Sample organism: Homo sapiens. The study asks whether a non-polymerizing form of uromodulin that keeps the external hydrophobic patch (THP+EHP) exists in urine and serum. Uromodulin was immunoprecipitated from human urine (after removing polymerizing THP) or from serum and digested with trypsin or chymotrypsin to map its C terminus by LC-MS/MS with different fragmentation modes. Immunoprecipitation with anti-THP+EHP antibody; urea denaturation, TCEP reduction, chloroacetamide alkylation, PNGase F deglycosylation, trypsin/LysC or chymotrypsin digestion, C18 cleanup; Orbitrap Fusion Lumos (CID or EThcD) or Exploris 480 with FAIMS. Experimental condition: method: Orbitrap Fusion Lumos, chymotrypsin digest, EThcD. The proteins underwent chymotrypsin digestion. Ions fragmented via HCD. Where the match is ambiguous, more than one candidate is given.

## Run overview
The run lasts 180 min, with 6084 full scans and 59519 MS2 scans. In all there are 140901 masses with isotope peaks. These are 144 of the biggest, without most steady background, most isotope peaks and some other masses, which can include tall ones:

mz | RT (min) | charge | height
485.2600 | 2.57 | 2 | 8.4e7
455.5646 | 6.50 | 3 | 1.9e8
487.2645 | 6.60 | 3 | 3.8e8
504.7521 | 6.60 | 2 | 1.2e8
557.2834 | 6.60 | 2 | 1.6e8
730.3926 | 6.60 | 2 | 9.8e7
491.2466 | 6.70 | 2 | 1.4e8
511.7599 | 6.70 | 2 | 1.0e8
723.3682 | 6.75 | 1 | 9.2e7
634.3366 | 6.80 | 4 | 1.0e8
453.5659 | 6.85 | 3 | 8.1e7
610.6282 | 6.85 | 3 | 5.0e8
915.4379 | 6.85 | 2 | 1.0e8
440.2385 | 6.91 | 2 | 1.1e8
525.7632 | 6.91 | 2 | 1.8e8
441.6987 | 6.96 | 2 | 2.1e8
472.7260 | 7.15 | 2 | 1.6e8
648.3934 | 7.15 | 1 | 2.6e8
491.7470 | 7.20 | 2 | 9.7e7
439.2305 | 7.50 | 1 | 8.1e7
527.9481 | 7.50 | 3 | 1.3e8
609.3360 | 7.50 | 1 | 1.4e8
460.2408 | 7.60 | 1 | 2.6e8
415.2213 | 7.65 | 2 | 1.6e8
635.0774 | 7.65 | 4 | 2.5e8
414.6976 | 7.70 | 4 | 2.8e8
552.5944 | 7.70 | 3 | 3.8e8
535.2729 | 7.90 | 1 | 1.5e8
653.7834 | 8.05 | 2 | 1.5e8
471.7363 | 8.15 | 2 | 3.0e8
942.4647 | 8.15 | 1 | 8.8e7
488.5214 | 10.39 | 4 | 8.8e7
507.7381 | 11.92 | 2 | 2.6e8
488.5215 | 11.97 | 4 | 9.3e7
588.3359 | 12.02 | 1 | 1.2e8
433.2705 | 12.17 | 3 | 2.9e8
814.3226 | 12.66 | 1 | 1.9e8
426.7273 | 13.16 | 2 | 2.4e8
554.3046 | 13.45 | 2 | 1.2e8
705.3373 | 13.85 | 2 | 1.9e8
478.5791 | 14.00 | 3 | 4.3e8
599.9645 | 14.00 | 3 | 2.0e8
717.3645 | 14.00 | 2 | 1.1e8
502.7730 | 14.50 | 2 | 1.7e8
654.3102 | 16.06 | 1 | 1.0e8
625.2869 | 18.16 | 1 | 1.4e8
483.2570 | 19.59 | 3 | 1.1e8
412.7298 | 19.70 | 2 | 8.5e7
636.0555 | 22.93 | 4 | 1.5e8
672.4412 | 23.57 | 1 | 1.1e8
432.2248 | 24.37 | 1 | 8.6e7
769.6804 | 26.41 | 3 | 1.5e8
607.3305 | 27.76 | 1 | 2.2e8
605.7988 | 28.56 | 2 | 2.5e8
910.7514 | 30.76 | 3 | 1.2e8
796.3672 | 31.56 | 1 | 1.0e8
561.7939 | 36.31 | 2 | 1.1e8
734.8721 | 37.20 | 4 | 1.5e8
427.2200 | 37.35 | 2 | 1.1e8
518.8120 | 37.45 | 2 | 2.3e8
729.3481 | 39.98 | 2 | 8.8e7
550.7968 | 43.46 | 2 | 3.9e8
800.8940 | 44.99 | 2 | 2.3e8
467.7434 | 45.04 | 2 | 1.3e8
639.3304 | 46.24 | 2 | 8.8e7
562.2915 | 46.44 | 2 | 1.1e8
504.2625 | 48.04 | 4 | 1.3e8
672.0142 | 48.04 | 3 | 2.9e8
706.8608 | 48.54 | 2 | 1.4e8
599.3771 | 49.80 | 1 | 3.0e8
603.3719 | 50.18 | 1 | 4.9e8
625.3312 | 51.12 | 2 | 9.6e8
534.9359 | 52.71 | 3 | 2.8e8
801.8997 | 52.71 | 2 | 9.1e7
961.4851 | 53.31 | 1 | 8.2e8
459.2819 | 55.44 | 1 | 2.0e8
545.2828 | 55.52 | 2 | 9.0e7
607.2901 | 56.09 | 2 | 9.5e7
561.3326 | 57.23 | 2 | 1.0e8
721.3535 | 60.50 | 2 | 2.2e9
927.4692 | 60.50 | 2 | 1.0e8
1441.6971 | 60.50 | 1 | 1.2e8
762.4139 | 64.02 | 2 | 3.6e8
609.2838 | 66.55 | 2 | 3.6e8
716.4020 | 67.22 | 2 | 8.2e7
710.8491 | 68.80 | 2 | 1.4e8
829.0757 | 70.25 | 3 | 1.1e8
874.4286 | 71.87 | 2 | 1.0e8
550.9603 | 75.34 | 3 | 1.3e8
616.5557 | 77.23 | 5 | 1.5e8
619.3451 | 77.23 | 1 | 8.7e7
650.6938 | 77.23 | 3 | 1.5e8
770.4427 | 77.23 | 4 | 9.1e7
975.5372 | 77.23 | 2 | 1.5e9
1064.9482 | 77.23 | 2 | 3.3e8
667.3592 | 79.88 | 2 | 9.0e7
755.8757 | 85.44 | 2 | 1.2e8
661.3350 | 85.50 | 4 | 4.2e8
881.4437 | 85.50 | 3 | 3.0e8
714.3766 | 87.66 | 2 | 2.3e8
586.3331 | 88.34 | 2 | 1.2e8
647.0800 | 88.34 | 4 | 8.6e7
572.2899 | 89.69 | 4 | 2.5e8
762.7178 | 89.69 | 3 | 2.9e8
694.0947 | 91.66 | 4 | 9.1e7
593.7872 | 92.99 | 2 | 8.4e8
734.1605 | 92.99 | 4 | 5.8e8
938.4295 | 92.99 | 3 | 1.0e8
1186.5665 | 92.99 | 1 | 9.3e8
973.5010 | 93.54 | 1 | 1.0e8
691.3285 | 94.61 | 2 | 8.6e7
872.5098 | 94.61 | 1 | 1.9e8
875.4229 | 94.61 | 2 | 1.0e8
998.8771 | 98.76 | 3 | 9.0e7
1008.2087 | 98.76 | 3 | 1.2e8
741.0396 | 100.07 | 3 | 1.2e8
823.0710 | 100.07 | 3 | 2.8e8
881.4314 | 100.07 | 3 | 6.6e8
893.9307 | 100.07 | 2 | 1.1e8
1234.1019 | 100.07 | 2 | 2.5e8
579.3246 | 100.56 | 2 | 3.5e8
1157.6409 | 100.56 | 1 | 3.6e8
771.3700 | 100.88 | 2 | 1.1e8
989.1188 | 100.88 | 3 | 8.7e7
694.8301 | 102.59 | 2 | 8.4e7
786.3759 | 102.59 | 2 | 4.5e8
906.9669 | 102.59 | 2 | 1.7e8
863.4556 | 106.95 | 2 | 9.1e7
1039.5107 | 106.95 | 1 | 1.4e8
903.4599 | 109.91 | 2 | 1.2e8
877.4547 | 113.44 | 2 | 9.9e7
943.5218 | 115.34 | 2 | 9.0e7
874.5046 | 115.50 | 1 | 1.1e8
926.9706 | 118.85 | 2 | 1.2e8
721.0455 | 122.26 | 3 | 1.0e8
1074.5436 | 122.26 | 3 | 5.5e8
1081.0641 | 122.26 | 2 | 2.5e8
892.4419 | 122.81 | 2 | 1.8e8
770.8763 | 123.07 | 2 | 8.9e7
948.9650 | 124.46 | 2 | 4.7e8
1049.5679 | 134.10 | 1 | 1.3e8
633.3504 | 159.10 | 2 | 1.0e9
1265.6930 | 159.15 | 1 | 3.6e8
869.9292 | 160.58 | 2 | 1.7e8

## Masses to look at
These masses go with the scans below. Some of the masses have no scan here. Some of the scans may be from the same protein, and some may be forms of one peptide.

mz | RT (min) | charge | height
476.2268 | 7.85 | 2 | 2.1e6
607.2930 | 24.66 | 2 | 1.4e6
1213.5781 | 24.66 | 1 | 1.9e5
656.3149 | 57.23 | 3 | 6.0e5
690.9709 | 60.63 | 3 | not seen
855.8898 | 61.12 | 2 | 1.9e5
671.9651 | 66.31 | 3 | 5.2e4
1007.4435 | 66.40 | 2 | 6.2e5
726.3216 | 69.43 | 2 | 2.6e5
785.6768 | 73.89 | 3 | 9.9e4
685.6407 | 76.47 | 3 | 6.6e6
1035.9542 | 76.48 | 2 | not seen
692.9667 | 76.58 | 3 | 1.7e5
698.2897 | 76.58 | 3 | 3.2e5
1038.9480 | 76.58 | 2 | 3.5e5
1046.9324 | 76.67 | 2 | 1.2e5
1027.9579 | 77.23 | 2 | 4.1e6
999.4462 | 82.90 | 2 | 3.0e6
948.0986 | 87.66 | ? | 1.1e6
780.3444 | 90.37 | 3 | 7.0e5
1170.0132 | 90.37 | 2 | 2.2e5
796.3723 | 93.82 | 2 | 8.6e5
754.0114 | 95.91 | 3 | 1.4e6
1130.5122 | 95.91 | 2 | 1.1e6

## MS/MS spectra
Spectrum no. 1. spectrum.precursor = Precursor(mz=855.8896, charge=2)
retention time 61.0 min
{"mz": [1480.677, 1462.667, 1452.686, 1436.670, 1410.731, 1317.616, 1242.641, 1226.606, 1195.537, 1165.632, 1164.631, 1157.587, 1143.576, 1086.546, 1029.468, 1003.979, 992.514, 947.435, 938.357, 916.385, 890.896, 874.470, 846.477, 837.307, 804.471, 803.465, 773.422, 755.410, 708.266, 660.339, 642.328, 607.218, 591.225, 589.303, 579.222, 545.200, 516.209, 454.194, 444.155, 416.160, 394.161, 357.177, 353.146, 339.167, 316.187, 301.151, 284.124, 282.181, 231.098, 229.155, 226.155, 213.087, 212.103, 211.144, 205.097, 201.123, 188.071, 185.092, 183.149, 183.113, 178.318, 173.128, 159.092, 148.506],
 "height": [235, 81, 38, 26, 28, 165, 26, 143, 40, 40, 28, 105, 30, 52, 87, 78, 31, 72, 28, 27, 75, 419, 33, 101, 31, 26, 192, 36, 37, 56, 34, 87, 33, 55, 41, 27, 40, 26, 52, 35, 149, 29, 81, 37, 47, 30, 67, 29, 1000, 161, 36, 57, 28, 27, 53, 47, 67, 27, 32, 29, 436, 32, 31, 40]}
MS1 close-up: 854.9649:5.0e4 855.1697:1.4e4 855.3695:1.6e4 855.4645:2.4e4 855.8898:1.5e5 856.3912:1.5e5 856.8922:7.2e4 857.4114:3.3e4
Shortlist: {"KMVETALTPDAC[Carbamidomethyl]YPD": "very strong"}
Source protein: Immunoglobulin J chain (JCHAIN, P01591)
Interpreted peaks: y2 = 231.098; b8 = 874.470; b13 = 1480.677; b7 = 773.422; b12 = 1317.616; y3 = 394.161; b11 = 1157.587; y7 = 837.307; y5-H2O = 607.218; b13-H2O = 1462.667; PDA internal = 284.124; y2-H2O = 213.087; b6 = 660.339; b5 = 589.303; b10 = 1086.546; PDAC[Carbamidomethyl] internal = 444.155; a13 = 1452.686; b7-H2O = 755.410; b6-H2O = 642.328; a8 = 846.477; y8 = 938.357

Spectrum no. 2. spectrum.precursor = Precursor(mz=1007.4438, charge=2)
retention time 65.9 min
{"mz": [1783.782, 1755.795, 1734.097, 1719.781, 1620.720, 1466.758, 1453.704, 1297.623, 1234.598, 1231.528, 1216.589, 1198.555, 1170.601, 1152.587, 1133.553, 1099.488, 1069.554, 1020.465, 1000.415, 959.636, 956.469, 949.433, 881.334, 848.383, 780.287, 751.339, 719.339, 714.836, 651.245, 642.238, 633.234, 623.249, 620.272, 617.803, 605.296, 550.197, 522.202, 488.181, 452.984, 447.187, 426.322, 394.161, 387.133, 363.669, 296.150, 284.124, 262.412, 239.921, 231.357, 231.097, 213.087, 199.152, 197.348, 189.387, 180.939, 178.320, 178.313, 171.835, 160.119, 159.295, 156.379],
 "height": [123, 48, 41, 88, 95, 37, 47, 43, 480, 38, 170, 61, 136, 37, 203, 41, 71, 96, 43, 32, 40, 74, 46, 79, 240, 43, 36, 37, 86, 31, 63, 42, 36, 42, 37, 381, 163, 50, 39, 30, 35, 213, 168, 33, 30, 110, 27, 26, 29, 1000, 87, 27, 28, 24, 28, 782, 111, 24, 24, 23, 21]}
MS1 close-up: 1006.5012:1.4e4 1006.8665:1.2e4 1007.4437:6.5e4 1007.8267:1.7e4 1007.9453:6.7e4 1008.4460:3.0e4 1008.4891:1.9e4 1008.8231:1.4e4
Relative to scan 1, the neutral mass is about 303.11 Da heavier. The peaks in common include that scan's y2 and y3. Shifted by that mass: that scan's b12 to 1620.720 (b16 here), b13 to 1783.782 (b17 here).
Shortlist: {"GGETKM[Oxidation]VETALTPDACYPD": "very strong"}
Source protein: Immunoglobulin J chain (JCHAIN, P01591)
Interpreted peaks: y2 = 231.097; b12 = 1234.598; y5-H2O = 550.197; y7 = 780.287; y3 = 394.161; b11 = 1133.553; b12-H2O = 1216.589; PDAC internal = 387.133; b12-CH4SO = 1170.601; b17 = 1783.782; PDA internal = 284.124; b10 = 1020.465; b16 = 1620.720; b17-CH4SO = 1719.781; y2-H2O = 213.087; b8 = 848.383; b9 = 949.433; b11-CH4SO = 1069.554; a17 = 1755.795; y8 = 881.334; b12²⁺ = 617.803; b10-CH4SO = 956.469; b14-H2O²⁺ = 714.836; b7 = 719.339; b6 = 620.272

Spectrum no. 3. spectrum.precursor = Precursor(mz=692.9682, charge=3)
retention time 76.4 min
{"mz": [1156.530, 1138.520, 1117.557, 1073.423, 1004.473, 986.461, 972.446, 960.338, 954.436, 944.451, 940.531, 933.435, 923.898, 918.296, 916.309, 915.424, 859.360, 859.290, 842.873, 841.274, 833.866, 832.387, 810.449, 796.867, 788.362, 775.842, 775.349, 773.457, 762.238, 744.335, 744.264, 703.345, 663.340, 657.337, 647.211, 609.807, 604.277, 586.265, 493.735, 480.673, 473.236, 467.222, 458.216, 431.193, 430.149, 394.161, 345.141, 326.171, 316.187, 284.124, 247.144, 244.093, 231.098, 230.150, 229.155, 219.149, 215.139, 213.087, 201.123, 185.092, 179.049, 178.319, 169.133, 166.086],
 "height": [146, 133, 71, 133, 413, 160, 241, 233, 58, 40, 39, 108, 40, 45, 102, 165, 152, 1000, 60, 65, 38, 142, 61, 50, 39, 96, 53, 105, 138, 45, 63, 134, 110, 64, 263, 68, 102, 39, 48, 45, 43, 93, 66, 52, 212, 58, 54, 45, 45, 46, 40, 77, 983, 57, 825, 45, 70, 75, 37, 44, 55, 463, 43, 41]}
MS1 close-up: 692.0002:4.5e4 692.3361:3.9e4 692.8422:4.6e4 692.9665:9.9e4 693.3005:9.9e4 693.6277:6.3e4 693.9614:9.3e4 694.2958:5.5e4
Shortlist: {"GGETKMVETALTPDAC[Carbamidomethyl]YPD plus a sodium ion in place of a proton (+21.982 Da), site not determined": "strong"}
Source protein: Immunoglobulin J chain (JCHAIN, P01591)
Interpreted peaks: y7 = 859.290; y2 = 231.098; b10 = 1004.473; y8 = 960.338; b9-H2O = 915.424; b10-H2O = 986.461; b8 = 832.387; y6 = 762.238; b7 = 703.345; y9 = 1073.423; b9 = 933.435; b6 = 604.277; b9²⁺ = 467.222; b3 = 244.093; y2-H2O = 213.087; b11 = 1117.557; LT internal = 215.139; b12²⁺ = 609.807; b9-H2O²⁺ = 458.216; y7-H2O = 841.274; y3 = 394.161; TK internal = 230.150; b4 = 345.141; b10-H2O²⁺ = 493.735; b5 = 473.236; b17²⁺ = 923.898; b6-H2O = 586.265

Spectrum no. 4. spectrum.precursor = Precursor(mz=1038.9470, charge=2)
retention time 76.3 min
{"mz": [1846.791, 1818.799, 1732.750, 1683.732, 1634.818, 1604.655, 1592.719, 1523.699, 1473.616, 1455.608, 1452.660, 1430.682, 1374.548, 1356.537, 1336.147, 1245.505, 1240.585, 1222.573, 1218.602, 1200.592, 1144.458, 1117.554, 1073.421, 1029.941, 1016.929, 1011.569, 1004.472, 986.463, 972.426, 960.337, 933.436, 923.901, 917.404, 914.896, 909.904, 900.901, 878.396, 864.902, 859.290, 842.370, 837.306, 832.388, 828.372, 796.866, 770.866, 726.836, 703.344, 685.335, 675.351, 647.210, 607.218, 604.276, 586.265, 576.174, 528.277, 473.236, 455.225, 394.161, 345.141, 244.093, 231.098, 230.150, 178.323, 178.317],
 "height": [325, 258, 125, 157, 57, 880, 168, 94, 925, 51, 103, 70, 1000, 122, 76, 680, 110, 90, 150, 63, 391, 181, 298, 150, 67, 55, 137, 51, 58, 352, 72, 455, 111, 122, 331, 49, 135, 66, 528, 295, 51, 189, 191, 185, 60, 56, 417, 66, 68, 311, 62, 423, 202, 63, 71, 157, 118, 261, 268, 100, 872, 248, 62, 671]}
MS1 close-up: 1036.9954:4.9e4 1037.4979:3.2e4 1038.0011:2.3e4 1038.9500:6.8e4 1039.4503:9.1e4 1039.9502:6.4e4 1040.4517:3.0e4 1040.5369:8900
Same neutral mass as scan 3, in a different charge state and at about the same time. Shared peaks include that scan's b10, b11, b17²⁺, y2, y3, y7, y8 and y9.
Shortlist: {"GGETKMVETALTPDAC[Carbamidomethyl]YPD with a sodium ion in place of a proton (+21.982 Da) (unlocalised)": "strong"}
Source protein: Immunoglobulin J chain (JCHAIN, P01591)
Interpreted peaks: y12 = 1374.548; y13 = 1473.616; y14 = 1604.655; y2 = 231.098; y11 = 1245.505; y7 = 859.290; b17²⁺ = 923.901; b6 = 604.276; b7 = 703.344; y10 = 1144.458; y8 = 960.337; b17 = 1846.791; y9 = 1073.421; b16²⁺ = 842.370; b4 = 345.141; y3 = 394.161; a17 = 1818.799; TK internal = 230.150; b6-H2O = 586.265; b8 = 832.388; b11 = 1117.554; b16 = 1683.732; b5 = 473.236; b12 = 1218.602; parent-H2O²⁺ = 1029.941; b10 = 1004.472; y15 = 1732.750; b17-H2O²⁺ = 914.896; y12-H2O = 1356.537; b5-H2O = 455.225; y16²⁺ = 917.404; b14 = 1452.660; b3 = 244.093; b15 = 1523.699; b9 = 933.436; a7 = 675.351; b7-H2O = 685.335; b12-H2O = 1200.592; y5-H2O = 607.218; b18²⁺ = 972.426; b14²⁺ = 726.836; y13-H2O = 1455.608; b10-H2O = 986.463

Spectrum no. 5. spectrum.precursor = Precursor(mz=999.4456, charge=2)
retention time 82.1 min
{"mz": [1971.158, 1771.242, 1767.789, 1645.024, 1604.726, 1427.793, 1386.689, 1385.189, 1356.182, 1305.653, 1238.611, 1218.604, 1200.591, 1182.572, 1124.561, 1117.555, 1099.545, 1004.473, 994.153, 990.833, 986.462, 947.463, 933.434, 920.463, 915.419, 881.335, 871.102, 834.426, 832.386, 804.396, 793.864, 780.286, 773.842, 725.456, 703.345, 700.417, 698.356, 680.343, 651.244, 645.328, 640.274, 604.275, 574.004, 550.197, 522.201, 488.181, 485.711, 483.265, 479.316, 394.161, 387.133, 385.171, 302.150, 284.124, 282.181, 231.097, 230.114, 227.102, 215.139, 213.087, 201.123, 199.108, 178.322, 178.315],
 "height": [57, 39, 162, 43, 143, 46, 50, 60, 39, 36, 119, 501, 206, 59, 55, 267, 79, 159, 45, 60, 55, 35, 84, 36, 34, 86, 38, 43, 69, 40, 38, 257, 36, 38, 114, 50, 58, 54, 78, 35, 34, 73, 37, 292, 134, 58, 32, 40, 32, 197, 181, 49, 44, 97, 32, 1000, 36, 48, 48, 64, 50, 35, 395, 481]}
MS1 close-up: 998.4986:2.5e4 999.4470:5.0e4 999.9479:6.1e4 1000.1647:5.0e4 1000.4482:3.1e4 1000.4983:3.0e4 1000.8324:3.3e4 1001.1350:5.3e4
Compared with scan 2, the neutral mass is about 16.00 Da lighter. The peaks in common include scan 2's y2, y3, y7 and y8. Shifted by that mass: that scan's b6 to 604.275, b7 to 703.345, b8 to 832.386, b9 to 933.434, b10 to 1004.473.
Shortlist: {"GGETKMVETALTPDACYPD": "very strong"}
Source protein: Immunoglobulin J chain (JCHAIN, P01591)
Interpreted peaks: y2 = 231.097; b12 = 1218.604; y5-H2O = 550.197; b11 = 1117.555; y7 = 780.286; b12-H2O = 1200.591; y3 = 394.161; PDAC internal = 387.133; b17 = 1767.789; b10 = 1004.473; b16 = 1604.726; b7 = 703.345; PDA internal = 284.124; y8 = 881.335; b9 = 933.434; b11-H2O = 1099.545; b6 = 604.275; b8 = 832.386; y2-H2O = 213.087; b10-H2O = 986.462; TPDA internal = 385.171; LT internal = 215.139; a8 = 804.396; b16-H2O²⁺ = 793.864; TP internal = 199.108; b9-H2O = 915.419

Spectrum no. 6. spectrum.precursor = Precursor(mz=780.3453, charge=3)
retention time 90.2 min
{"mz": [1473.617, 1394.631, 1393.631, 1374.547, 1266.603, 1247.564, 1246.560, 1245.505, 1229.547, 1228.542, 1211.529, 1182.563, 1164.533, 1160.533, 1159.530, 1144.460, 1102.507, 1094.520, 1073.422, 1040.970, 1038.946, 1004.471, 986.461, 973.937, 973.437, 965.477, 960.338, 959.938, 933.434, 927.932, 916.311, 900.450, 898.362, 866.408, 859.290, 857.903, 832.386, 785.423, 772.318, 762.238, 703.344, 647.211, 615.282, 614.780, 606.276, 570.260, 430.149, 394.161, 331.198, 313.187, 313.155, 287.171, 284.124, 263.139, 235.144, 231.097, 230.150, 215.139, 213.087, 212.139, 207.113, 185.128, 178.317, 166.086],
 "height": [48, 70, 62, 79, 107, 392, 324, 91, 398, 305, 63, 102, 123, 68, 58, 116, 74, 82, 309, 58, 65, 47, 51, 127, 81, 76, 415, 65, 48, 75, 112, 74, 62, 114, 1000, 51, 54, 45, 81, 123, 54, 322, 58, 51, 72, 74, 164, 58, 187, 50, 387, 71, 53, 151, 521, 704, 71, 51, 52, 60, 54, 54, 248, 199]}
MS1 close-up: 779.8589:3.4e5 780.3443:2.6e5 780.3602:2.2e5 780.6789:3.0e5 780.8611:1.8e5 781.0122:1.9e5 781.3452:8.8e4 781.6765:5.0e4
Relative to scan 3, this peptide measures about 262.13 Da heavier. Recurring here: that scan's y2, y3, y6, y7, y8 and y9. Moved by the same mass: scan 3's b6 to 866.408 (b8 here), b7 to 965.477 (b9 here), b8 to 1094.520 (b10 here), b10 to 1266.603 (b12 here).
Shortlist: {"VYGGETKMVETALTPDAC[Carbamidomethyl]YPD and a sodium ion in place of a proton (+21.982 Da), position not fixed by the fragments": "strong"}
Source protein: Immunoglobulin J chain (JCHAIN, P01591)
Interpreted peaks: y7 = 859.290; y2 = 231.097; a2 = 235.144; y8 = 960.338; y9 = 1073.422; b2 = 263.139; b18²⁺ 13C = 973.937; y6 = 762.238; y10 = 1144.460; b8 = 866.408; b12 = 1266.603; y11 = 1245.505; b10 = 1094.520; b18²⁺ = 973.437; y12 = 1374.547; b9 = 965.477; TK internal = 230.150; y19²⁺ = 1038.946; TK-H2O internal = 212.139; y3 = 394.161; AL internal = 185.128; y2-H2O = 213.087; LT internal = 215.139; b16²⁺ = 857.903; y13 = 1473.617

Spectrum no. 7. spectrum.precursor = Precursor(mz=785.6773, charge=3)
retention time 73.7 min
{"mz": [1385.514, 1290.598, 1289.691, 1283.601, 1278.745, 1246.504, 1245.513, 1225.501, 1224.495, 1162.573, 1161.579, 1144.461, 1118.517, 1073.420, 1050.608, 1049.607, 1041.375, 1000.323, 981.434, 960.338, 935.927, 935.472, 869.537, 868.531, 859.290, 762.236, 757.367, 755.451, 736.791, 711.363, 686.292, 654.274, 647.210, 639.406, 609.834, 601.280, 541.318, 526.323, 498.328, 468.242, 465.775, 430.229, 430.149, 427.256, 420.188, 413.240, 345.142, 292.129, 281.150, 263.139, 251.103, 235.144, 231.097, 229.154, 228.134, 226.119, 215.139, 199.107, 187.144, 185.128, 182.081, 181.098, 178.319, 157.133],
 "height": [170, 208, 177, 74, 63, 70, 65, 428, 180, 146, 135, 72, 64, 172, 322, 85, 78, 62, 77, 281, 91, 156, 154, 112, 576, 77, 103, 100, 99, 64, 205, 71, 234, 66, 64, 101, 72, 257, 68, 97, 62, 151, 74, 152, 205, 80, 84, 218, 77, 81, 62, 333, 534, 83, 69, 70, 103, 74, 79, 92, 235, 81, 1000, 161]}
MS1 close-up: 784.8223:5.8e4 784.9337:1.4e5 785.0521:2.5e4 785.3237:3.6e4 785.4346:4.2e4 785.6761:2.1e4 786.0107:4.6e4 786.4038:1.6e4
Shortlist: {"VYGGETKM[Oxidation]VETALTPDAC[Carbamidomethyl]YPD, carrying a sodium ion in place of a proton (+21.982 Da) at an undetermined site": "weak"}
Source protein: Immunoglobulin J chain (JCHAIN, P01591), if the peptide is right
Interpreted peaks: y7 = 859.290; y2 = 231.097; a2 = 235.144; y8 = 960.338; y9 = 1073.420; GGET internal = 345.142; b2 = 263.139; b18²⁺ = 981.434; y6 = 762.236; y10 = 1144.461; y11 = 1245.513

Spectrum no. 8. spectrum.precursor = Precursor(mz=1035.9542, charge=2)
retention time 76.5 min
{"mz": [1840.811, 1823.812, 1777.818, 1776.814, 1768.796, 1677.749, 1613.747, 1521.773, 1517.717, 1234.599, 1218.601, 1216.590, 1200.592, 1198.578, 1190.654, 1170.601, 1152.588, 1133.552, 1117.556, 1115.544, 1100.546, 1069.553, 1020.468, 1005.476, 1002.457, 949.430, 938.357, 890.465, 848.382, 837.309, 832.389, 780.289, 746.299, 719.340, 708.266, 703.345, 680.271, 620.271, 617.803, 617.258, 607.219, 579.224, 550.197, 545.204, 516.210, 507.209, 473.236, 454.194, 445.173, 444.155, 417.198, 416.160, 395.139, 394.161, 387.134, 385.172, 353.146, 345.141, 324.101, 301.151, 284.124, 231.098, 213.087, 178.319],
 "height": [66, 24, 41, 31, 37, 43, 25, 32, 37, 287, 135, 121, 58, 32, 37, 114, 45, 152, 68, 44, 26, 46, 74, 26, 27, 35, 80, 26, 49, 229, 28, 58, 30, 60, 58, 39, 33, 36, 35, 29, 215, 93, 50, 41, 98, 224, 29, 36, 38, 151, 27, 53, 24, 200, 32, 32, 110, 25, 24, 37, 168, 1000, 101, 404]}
Compared with scan 2, this peptide measures about 57.02 Da heavier. The peaks in common include scan 2's b8, b9, b10, b11, b12, b12²⁺, y2 and y3. Shifted by that mass: that scan's b16 to 1677.749, b17 to 1840.811, y7 to 837.309, y8 to 938.357.
Shortlist: {"GGETKM[Oxidation]VETALTPDAC[Carbamidomethyl]YPD": "very strong"}
Source protein: Immunoglobulin J chain (JCHAIN, P01591)
Interpreted peaks: y2 = 231.098; b12 = 1234.599; y7 = 837.309; y5-H2O = 607.219; y3 = 394.161; PDA internal = 284.124; b11 = 1133.552; PDAC[Carbamidomethyl] internal = 444.155; b12-H2O = 1216.590; b12-CH4SO = 1170.601; y2-H2O = 213.087; y8 = 938.357; b10 = 1020.468; b17 = 1840.811; b7 = 719.340; b8 = 848.382; b11-CH4SO = 1069.553; b11-H2O = 1115.544; b16 = 1677.749; b17-CH4SO 13C = 1777.818; b15 = 1517.717; b6 = 620.271; b9 = 949.430; b12²⁺ = 617.803; TPDA internal = 385.172; b17-CH4SO = 1776.814; b5 = 473.236; b10-H2O = 1002.457; b4 = 345.141; b16-CH4SO = 1613.747; C[Carbamidomethyl]Y internal = 324.101; AC[Carbamidomethyl]Y internal = 395.139

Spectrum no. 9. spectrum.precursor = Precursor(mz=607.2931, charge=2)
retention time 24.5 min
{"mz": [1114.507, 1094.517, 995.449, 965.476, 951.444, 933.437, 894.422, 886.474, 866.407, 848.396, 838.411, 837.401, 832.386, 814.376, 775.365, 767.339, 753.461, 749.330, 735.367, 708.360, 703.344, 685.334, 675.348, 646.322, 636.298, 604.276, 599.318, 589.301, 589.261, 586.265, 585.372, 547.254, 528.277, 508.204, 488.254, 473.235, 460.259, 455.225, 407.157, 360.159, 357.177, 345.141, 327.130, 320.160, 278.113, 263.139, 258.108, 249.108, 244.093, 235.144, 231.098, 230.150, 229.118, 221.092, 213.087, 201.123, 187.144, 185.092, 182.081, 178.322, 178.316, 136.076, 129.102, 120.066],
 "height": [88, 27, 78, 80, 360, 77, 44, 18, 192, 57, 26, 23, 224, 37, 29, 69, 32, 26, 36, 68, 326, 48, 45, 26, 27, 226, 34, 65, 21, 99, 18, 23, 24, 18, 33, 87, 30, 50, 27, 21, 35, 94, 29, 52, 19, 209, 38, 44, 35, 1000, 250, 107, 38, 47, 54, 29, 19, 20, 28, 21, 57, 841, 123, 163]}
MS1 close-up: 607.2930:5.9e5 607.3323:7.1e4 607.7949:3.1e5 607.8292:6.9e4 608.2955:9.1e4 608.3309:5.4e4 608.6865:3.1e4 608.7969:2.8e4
Relative to scan 6, this peptide measures about 1125.44 Da lighter. Shared peaks include that scan's b2, b8, b9 and b10. Shifted by that mass: that scan's y11 to 120.066 (y1 here), y12 to 249.108 (y2 here).
Shortlist: {"VYGGETKMVET": "very strong"}
Source protein: Immunoglobulin J chain (JCHAIN, P01591)
Interpreted peaks: a2 = 235.144; immonium Y = 136.076; y9 = 951.444; y2-H2O = 231.098; b2 = 263.139; b8 = 866.407; y1 = 120.066; TK internal = 230.150; GGET internal = 345.141; y10 = 1114.507; b9 = 965.476; y9-H2O = 933.437; y6 = 708.360; y5-H2O = 589.301; b8-H2O = 848.396; b3 = 320.160; YG internal = 221.092; y8 = 894.422; y2 = 249.108; VE internal = 229.118; b7 = 735.367; GGE internal = 244.093; KMVE internal = 488.254; TKMV internal = 460.259; VE-CO internal = 201.123; YGGE internal = 407.157; b10 = 1094.517; a8 = 838.411; y7 = 837.401; MVE internal = 360.159; b6-H2O = 589.261; YGG internal = 278.113

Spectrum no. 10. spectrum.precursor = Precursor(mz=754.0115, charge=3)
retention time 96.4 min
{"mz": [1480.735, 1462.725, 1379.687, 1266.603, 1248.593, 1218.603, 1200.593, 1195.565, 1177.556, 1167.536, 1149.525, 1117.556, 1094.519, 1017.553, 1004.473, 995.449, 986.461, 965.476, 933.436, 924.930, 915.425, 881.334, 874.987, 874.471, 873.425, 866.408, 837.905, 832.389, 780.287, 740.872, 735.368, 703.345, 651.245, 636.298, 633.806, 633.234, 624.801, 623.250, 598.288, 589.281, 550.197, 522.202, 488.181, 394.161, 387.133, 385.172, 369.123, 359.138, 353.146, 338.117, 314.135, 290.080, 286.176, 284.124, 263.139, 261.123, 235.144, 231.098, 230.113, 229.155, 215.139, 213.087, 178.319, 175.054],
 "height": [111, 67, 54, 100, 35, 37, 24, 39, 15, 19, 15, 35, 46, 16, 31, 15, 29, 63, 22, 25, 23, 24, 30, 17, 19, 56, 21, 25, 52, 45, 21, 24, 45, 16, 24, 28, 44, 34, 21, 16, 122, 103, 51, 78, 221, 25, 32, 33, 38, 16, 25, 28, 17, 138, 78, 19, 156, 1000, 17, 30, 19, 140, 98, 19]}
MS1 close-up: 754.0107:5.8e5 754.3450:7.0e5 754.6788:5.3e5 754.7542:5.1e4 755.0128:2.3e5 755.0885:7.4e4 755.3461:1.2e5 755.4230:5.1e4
Against scan 6, the neutral mass is about 79.00 Da lighter. Shared peaks include scan 6's b2, b8, b9, b10, b12, y2 and y3. Moved by the same mass: scan 6's y7 to 780.287, y8 to 881.334.
Shortlist: {"VYGGETKMVETALTPDACYPD": "very strong"}
Source protein: Immunoglobulin J chain (JCHAIN, P01591)
Interpreted peaks: y2 = 231.098; PDAC internal = 387.133; a2 = 235.144; y2-H2O = 213.087; PDA internal = 284.124; y5-H2O = 550.197; b14 = 1480.735; b12 = 1266.603; y3 = 394.161; b2 = 263.139; b14-H2O = 1462.725; b9 = 965.476; b8 = 866.408; b13 = 1379.687; y7 = 780.287; b10 = 1094.519; b14²⁺ = 740.872; b12-H2O²⁺ = 624.801; b11 = 1195.565; b12-H2O = 1248.593; DAC internal = 290.080; TPD internal = 314.135; TPDA internal = 385.172; b18-H2O²⁺ = 924.930; b12²⁺ = 633.806; y8 = 881.334; b7 = 735.368; b11²⁺ = 598.288; b16-H2O²⁺ = 837.905; AC internal = 175.054; LT internal = 215.139; b17-H2O²⁺ = 873.425; YP internal = 261.123; TAL internal = 286.176; ACY internal = 338.117; b11-H2O²⁺ = 589.281; b11-H2O = 1177.556

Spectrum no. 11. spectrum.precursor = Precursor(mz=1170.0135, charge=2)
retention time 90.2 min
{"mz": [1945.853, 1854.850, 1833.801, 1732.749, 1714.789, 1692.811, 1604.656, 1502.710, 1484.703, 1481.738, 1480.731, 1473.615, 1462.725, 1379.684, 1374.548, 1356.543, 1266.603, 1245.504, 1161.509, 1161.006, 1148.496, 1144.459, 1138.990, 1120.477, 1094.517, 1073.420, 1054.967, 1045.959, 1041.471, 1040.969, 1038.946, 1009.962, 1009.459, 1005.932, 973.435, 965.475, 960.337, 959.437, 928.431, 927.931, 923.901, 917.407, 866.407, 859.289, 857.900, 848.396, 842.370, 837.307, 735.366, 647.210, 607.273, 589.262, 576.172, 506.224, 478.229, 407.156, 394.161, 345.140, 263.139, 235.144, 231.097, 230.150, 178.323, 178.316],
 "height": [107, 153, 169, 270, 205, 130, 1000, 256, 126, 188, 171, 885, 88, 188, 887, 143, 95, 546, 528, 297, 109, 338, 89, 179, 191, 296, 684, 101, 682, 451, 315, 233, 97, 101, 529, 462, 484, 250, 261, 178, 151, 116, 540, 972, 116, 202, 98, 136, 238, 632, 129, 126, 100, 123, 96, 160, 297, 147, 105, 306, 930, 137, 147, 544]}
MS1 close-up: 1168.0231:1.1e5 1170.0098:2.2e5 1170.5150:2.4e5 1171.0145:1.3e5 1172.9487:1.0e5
The same neutral mass as scan 6, in a different charge state and at about the same time. Recurring here: that scan's y7, y8, y9, y10, y11, y12, y13 and y19²⁺.
Shortlist: {"VYGGETKMVETALTPDAC[Carbamidomethyl]YPD, carrying a sodium ion in place of a proton (+21.982 Da) at an undetermined site": "strong"}
Source protein: Immunoglobulin J chain (JCHAIN, P01591)
Interpreted peaks: y14 = 1604.656; y7 = 859.289; y2 = 231.097; y12 = 1374.548; y13 = 1473.615; b19²⁺ = 1054.967; y11 = 1245.504; b8 = 866.407; b18²⁺ = 973.435; parent-NH3²⁺ = 1161.509; y8 = 960.337; b9 = 965.475; y10 = 1144.459; y19²⁺ = 1038.946; a2 = 235.144; y3 = 394.161; parent-H2O²⁺ = 1161.006; y9 = 1073.420; y15 = 1732.749; b7 = 735.366; b16 = 1714.789; b8-H2O = 848.396; b10 = 1094.517; b14 13C = 1481.738; b13 = 1379.684; y20²⁺ = 1120.477; b14 = 1480.731; y16 = 1833.801; YGGE internal = 407.156; GGET internal = 345.140; y12-H2O = 1356.543; TK internal = 230.150; b6 = 607.273; b6-H2O = 589.262; b5 = 506.224; b16²⁺ = 857.900; y16²⁺ = 917.407; b18 = 1945.853; b2 = 263.139; b19-H2O²⁺ = 1045.959; a5 = 478.229; b12 = 1266.603; b14-H2O = 1462.725

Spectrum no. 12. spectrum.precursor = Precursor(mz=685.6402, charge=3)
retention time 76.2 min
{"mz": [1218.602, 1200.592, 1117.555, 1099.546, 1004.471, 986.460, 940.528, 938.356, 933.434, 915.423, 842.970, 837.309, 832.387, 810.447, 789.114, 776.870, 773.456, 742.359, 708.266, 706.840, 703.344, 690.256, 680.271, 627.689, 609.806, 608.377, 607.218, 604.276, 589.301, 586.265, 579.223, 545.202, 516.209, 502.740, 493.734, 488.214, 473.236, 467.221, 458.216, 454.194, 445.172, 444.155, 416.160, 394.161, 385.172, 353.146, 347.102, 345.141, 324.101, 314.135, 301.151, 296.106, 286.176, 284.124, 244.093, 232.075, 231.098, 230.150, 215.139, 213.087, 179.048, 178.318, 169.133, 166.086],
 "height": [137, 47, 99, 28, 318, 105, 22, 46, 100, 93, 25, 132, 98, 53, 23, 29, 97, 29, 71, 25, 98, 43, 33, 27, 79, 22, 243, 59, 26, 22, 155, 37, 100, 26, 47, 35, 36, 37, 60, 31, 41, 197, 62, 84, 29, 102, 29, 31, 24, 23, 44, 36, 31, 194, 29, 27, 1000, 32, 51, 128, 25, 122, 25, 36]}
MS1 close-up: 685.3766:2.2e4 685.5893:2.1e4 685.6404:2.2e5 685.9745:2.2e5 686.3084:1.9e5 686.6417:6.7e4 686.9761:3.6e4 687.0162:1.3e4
Relative to scan 5, this peptide measures about 57.02 Da heavier. Recurring here: that scan's b7, b8, b9, b10, b11, b12, y2 and y3. Shifted by that mass: that scan's y7 to 837.309, y8 to 938.356.
Shortlist: {"GGETKMVETALTPDAC[Carbamidomethyl]YPD": "very strong"}
Source protein: Immunoglobulin J chain (JCHAIN, P01591)
Interpreted peaks: y2 = 231.098; b10 = 1004.471; y5-H2O = 607.218; PDAC[Carbamidomethyl] internal = 444.155; PDA internal = 284.124; b12 = 1218.602; y7 = 837.309; y2-H2O = 213.087; b10-H2O = 986.460; b9 = 933.434; b11 = 1117.555; b7 = 703.344; b8 = 832.387; b9-H2O = 915.423; y3 = 394.161; b12²⁺ = 609.806; b9-H2O²⁺ = 458.216; b6 = 604.276; LT internal = 215.139; b10-H2O²⁺ = 493.734; b12-H2O = 1200.592; y8 = 938.356; b9²⁺ = 467.221; C[Carbamidomethyl]Y-CO internal = 296.106; b5 = 473.236; TK internal = 230.150; TAL internal = 286.176; b4 = 345.141; b3 = 244.093; TPDA internal = 385.172; b15-H2O²⁺ = 742.359; DAC[Carbamidomethyl] internal = 347.102; b11-H2O = 1099.546; AC[Carbamidomethyl] internal = 232.075; b10²⁺ = 502.740; b14-H2O²⁺ = 706.840; C[Carbamidomethyl]Y internal = 324.101; TPD internal = 314.135; b6-H2O = 586.265

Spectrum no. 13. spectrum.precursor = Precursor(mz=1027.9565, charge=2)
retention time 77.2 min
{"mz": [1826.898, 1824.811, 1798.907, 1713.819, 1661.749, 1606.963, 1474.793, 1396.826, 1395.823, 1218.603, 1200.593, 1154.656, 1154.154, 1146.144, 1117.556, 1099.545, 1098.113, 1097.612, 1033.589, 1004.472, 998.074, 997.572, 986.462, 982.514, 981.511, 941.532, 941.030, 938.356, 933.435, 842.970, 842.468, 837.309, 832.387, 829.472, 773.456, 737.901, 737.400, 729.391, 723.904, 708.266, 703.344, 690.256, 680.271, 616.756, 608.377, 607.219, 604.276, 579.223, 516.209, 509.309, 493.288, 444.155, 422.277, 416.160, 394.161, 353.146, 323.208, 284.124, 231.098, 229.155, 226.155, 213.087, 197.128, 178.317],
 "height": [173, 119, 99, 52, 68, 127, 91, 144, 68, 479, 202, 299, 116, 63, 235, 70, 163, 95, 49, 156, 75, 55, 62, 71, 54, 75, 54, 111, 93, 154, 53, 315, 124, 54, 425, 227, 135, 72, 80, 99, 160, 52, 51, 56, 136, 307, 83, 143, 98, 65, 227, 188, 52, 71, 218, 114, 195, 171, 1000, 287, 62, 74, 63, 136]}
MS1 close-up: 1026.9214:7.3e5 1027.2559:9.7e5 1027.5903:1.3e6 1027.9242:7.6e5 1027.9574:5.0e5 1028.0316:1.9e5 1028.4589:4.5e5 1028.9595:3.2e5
Same neutral mass as scan 12, in a different charge state. Recurring here: that scan's b9, b10, b11, b12, y2, y3, y7 and y8.
Shortlist: {"GGETKMVETALTPDAC[Carbamidomethyl]YPD": "very strong"}
Source protein: Immunoglobulin J chain (JCHAIN, P01591)
Interpreted peaks: y2 = 231.098; b12 = 1218.603; y7 = 837.309; y5-H2O = 607.219; b11 = 1117.556; y3 = 394.161; b12-H2O = 1200.593; PDAC[Carbamidomethyl] internal = 444.155; PDA internal = 284.124; b7 = 703.344; b10 = 1004.472; b8 = 832.387; b17 = 1824.811; y8 = 938.356; b9 = 933.435; b6 = 604.276; y2-H2O = 213.087; b11-H2O = 1099.545; b16 = 1661.749; b10-H2O = 986.462

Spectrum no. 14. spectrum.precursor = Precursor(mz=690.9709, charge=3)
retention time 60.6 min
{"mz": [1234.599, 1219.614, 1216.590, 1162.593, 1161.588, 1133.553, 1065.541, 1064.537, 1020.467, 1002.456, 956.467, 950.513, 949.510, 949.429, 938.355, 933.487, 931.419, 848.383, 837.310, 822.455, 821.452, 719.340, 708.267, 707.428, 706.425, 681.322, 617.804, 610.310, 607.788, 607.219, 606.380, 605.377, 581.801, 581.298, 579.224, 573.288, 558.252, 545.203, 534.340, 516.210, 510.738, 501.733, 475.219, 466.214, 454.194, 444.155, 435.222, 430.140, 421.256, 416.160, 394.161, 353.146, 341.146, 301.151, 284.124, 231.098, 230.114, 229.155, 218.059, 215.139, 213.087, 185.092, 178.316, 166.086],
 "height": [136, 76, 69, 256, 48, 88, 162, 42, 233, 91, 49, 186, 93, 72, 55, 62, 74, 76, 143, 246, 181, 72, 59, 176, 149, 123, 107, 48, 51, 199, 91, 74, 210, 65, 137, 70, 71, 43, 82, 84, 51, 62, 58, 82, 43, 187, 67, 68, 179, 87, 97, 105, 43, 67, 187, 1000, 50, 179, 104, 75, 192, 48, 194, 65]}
The same neutral mass as scan 8, in a different charge state, but 16 min earlier. Shared peaks include scan 8's b10, b11, b12, b12²⁺, y2, y3, y7 and y8.
Shortlist: {"GGETKM[Oxidation]VETALTPDAC[Carbamidomethyl]YPD": "strong"}
Source protein: Immunoglobulin J chain (JCHAIN, P01591)
Interpreted peaks: y2 = 231.098; b10 = 1020.467; y5-H2O = 607.219; y2-H2O = 213.087; PDAC[Carbamidomethyl] internal = 444.155; PDA internal = 284.124; y7 = 837.310; b12 = 1234.599; b12²⁺ = 617.804; y3 = 394.161; b10-H2O = 1002.456; b11 = 1133.553; b9-H2O²⁺ = 466.214; b8 = 848.383; b9-H2O = 931.419; b9 = 949.429; b7 = 719.340; b12-H2O = 1216.590; b10-H2O²⁺ = 501.733; b9²⁺ = 475.219; y8 = 938.355; b10²⁺ = 510.738; b10-CH4SO = 956.467

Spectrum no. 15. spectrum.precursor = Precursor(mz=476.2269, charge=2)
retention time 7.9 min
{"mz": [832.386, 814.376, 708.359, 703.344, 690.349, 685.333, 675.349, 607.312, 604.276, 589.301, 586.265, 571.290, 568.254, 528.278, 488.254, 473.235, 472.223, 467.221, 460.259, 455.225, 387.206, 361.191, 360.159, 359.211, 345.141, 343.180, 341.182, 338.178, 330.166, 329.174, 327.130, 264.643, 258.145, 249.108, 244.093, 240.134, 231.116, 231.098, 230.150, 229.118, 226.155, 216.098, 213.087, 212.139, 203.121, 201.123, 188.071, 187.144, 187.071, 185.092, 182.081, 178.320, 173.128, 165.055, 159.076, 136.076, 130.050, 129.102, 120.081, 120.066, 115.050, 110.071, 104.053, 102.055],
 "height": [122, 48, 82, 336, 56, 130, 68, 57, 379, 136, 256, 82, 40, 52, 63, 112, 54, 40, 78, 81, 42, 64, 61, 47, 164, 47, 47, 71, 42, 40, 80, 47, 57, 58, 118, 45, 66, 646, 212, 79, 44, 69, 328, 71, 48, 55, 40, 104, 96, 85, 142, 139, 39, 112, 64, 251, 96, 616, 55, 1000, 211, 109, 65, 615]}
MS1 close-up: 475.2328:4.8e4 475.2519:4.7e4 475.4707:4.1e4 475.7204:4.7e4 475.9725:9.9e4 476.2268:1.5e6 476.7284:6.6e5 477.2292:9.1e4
Relative to scan 9, this peptide measures about 262.13 Da lighter. Shared peaks include scan 9's y1, y2 and y6. Moved by the same mass: scan 9's b7 to 473.235 (b5 here), b8 to 604.276 (b6 here), b9 to 703.344 (b7 here), b10 to 832.386 (b8 here).
Shortlist: {"GGETKMVET": "very strong"}
Source protein: Immunoglobulin J chain (JCHAIN, P01591)
Interpreted peaks: y1 = 120.066; y2-H2O = 231.098; y1-H2O = 102.055; b6 = 604.276; b7 = 703.344; b6-H2O = 586.265; TK internal = 230.150; b2 = 115.050; b4 = 345.141; y5-H2O = 589.301; b7-H2O = 685.333; b8 = 832.386; b3 = 244.093; b5 = 473.235; GE internal = 187.071; y6 = 708.359; b5-H2O = 455.225; b4-H2O = 327.130; VE internal = 229.118; TKMV internal = 460.259; TK-H2O internal = 212.139; a3 = 216.098; a7 = 675.349; MV internal = 231.116; immonium M = 104.053; GE-CO internal = 159.076; TKM internal = 361.191; KMVE internal = 488.254; MVE internal = 360.159; y2 = 249.108; y5 = 607.312; y6-H2O = 690.349; VE-CO internal = 201.123; MV-CO internal = 203.121; b8-H2O = 814.376; TKM-H2O internal = 343.180; KMV internal = 359.211; y3-H2O = 330.166; parent-H2O²⁺ = 467.221

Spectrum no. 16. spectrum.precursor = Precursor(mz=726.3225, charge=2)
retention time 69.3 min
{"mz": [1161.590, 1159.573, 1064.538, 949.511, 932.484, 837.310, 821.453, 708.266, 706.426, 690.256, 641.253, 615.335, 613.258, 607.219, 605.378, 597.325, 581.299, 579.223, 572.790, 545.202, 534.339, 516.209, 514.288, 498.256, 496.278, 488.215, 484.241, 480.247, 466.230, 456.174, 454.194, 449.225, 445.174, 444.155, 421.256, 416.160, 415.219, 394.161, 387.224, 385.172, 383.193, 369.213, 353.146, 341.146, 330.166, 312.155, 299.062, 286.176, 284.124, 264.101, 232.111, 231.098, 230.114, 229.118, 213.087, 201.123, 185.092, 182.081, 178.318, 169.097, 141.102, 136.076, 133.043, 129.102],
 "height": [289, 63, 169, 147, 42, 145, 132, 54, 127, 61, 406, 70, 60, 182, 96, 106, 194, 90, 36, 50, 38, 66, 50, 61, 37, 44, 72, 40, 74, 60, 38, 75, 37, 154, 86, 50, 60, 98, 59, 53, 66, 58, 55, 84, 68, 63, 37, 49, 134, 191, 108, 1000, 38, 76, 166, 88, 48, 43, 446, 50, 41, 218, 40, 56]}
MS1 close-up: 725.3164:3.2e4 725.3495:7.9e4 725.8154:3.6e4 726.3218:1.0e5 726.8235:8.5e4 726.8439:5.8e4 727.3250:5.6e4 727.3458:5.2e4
Relative to scan 1, the neutral mass is about 259.13 Da lighter. Shared peaks include scan 1's y2, y3 and y7. Shifted by that mass: scan 1's b5 to 330.166 (b3 here), b7 to 514.288 (b5 here), b8 to 615.335 (b6 here).
Shortlist: {"VETALTPDAC[Carbamidomethyl]YPD": "very strong"}
Source protein: Immunoglobulin J chain (JCHAIN, P01591)
Interpreted peaks: y2 = 231.098; immonium Y = 136.076; y5-H2O = 607.219; y2-H2O = 213.087; PDAC[Carbamidomethyl] internal = 444.155; y7 = 837.310; PDA internal = 284.124; b6-H2O = 597.325; y3 = 394.161; a2 = 201.123; b2 = 229.118; b6 = 615.335; b3 = 330.166; b4-H2O = 383.193; b3-H2O = 312.155; ETAL internal = 415.219; TALT internal = 387.224; TPDA internal = 385.172; b5 = 514.288; TAL internal = 286.176; immonium C(cam) = 133.043; b5-H2O = 496.278

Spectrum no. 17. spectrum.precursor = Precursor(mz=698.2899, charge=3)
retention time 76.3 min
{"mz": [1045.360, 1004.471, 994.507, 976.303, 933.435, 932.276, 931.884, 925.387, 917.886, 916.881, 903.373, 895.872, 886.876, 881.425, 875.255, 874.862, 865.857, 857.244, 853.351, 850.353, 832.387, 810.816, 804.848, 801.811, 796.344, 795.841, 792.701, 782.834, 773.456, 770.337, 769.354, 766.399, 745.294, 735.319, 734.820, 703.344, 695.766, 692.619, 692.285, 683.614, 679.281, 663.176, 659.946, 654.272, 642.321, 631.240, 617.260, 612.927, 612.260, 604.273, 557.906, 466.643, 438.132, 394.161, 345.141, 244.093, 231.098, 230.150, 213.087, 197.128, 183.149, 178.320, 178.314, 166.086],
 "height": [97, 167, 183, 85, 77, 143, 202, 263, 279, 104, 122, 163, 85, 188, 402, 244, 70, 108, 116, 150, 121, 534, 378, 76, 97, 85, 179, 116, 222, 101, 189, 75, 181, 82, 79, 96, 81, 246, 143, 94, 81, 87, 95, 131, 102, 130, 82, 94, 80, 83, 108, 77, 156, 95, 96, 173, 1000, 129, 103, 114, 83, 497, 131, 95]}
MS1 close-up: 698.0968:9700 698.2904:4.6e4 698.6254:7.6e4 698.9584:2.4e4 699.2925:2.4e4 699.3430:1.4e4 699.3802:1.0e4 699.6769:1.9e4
Compared with scan 12, the neutral mass is about 37.95 Da heavier. Shared peaks include that scan's b4, b6, b7, b8, b9, b10, y2 and y3. Shifted by that mass: that scan's y7 to 875.255, y8 to 976.303.
Shortlist: {"GGETKMVETALTPDAC[Carbamidomethyl]YPD and a calcium ion in place of two protons (+37.947 Da), position not fixed by the fragments": "strong"}
Source protein: Immunoglobulin J chain (JCHAIN, P01591)
Interpreted peaks: y2 = 231.098; y7 = 875.255; y16²⁺ = 925.387; parent-NH3³⁺ = 692.619; y15²⁺ = 874.862; b17²⁺ = 931.884; b3 = 244.093; b10 = 1004.471; b16²⁺ = 850.353; parent-H2O³⁺ = 692.285; TK internal = 230.150; b8 = 832.387; y7-H2O = 857.244; y16-NH3²⁺ = 916.881; y2-H2O = 213.087; b15²⁺ = 770.337; b4 = 345.141; b7 = 703.344; y3 = 394.161; y8 = 976.303; b6 = 604.273; b14²⁺ 13C = 735.319; y16³⁺ = 617.260; y18³⁺ = 679.281; b14²⁺ = 734.820; b9 = 933.435; y15-H2O²⁺ = 865.857

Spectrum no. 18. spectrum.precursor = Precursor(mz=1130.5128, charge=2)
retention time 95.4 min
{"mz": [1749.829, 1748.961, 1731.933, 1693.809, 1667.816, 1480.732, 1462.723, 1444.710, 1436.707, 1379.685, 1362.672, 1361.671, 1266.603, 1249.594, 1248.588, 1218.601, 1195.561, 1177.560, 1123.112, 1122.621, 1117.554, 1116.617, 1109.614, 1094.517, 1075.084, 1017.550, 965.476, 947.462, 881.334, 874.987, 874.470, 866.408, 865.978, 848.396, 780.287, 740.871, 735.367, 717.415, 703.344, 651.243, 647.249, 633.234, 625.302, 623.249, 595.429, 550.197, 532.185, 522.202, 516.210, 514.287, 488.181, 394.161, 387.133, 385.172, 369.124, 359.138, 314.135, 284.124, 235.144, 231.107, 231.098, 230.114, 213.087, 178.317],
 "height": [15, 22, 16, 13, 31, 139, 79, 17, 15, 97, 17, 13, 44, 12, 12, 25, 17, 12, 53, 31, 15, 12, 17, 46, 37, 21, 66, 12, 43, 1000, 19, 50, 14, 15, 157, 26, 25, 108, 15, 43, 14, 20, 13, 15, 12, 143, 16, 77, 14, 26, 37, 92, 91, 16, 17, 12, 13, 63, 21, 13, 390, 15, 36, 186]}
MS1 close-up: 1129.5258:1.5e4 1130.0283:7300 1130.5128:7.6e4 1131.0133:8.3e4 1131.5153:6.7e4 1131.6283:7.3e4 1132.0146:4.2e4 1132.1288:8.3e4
The same neutral mass as scan 10, in a different charge state. The peaks in common include that scan's b12, b13, b14, b14²⁺, y2, y3, y7 and y8.
Shortlist: {"VYGGETKMVETALTPDACYPD": "very strong"}
Source protein: Immunoglobulin J chain (JCHAIN, P01591)
Interpreted peaks: y2 = 231.098; y7 = 780.287; y5-H2O = 550.197; b14 = 1480.732; b13 = 1379.685; y3 = 394.161; PDAC internal = 387.133; b14-H2O = 1462.723; b9 = 965.476; PDA internal = 284.124; b8 = 866.408; b10 = 1094.517; b12 = 1266.603; y8 = 881.334; y2-H2O = 213.087; b14²⁺ = 740.871; b7 = 735.367; a2 = 235.144; b11 = 1195.561; b13-NH3 = 1362.672; TPDA internal = 385.172; b8-H2O = 848.396; PDACYP internal = 647.249; TPD internal = 314.135; b13-H2O = 1361.671; b9-H2O = 947.462; b12-H2O 13C = 1249.594; b12-H2O = 1248.588; b11-H2O = 1177.560

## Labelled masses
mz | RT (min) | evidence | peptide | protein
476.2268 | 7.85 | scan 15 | GGETKMVET | JCHAIN
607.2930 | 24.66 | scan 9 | VYGGETKMVET | JCHAIN
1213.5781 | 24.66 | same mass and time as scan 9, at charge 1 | VYGGETKMVET | JCHAIN
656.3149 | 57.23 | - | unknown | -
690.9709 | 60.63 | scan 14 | GGETKM[Oxidation]VETALTPDAC[Carbamidomethyl]YPD | JCHAIN
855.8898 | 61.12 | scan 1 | KMVETALTPDAC[Carbamidomethyl]YPD | JCHAIN
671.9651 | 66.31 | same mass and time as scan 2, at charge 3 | GGETKM[Oxidation]VETALTPDACYPD | JCHAIN
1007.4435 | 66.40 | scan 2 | GGETKM[Oxidation]VETALTPDACYPD | JCHAIN
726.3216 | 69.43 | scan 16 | VETALTPDAC[Carbamidomethyl]YPD | JCHAIN
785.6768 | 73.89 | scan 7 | VYGGETKM[Oxidation]VETALTPDAC[Carbamidomethyl]YPD + a sodium ion in place of a proton (+21.982 Da) (site open) (only a guess) | JCHAIN, if the peptide is right
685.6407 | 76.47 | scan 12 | GGETKMVETALTPDAC[Carbamidomethyl]YPD | JCHAIN
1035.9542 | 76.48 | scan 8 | GGETKM[Oxidation]VETALTPDAC[Carbamidomethyl]YPD | JCHAIN
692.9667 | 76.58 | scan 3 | GGETKMVETALTPDAC[Carbamidomethyl]YPD + a sodium ion in place of a proton (+21.982 Da) (site open) | JCHAIN
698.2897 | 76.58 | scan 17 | GGETKMVETALTPDAC[Carbamidomethyl]YPD plus a calcium ion in place of two protons (+37.947 Da), site not determined | JCHAIN
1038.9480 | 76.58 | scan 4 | GGETKMVETALTPDAC[Carbamidomethyl]YPD with a sodium ion in place of a proton (+21.982 Da) (unlocalised) | JCHAIN
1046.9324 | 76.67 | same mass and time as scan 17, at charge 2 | GGETKMVETALTPDAC[Carbamidomethyl]YPD with a calcium ion in place of two protons (+37.947 Da) (unlocalised) | JCHAIN
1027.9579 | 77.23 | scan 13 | GGETKMVETALTPDAC[Carbamidomethyl]YPD | JCHAIN
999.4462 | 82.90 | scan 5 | GGETKMVETALTPDACYPD | JCHAIN
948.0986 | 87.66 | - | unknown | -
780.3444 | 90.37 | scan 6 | VYGGETKMVETALTPDAC[Carbamidomethyl]YPD with a sodium ion in place of a proton (+21.982 Da) (unlocalised) | JCHAIN
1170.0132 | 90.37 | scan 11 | VYGGETKMVETALTPDAC[Carbamidomethyl]YPD, carrying a sodium ion in place of a proton (+21.982 Da) at an undetermined site | JCHAIN
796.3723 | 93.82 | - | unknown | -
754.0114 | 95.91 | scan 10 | VYGGETKMVETALTPDACYPD | JCHAIN
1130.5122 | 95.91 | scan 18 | VYGGETKMVETALTPDACYPD | JCHAIN

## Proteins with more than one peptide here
- Scans 1, 2, 3, 4, 5, 6, 8, 9, 10, 11, 12, 13, 14, 15, 16, 17 and 18: 6 peptides of Immunoglobulin J chain (JCHAIN, P01591). These scans cover residues 139-159 of its 159 residues. Scan 7 may belong here too.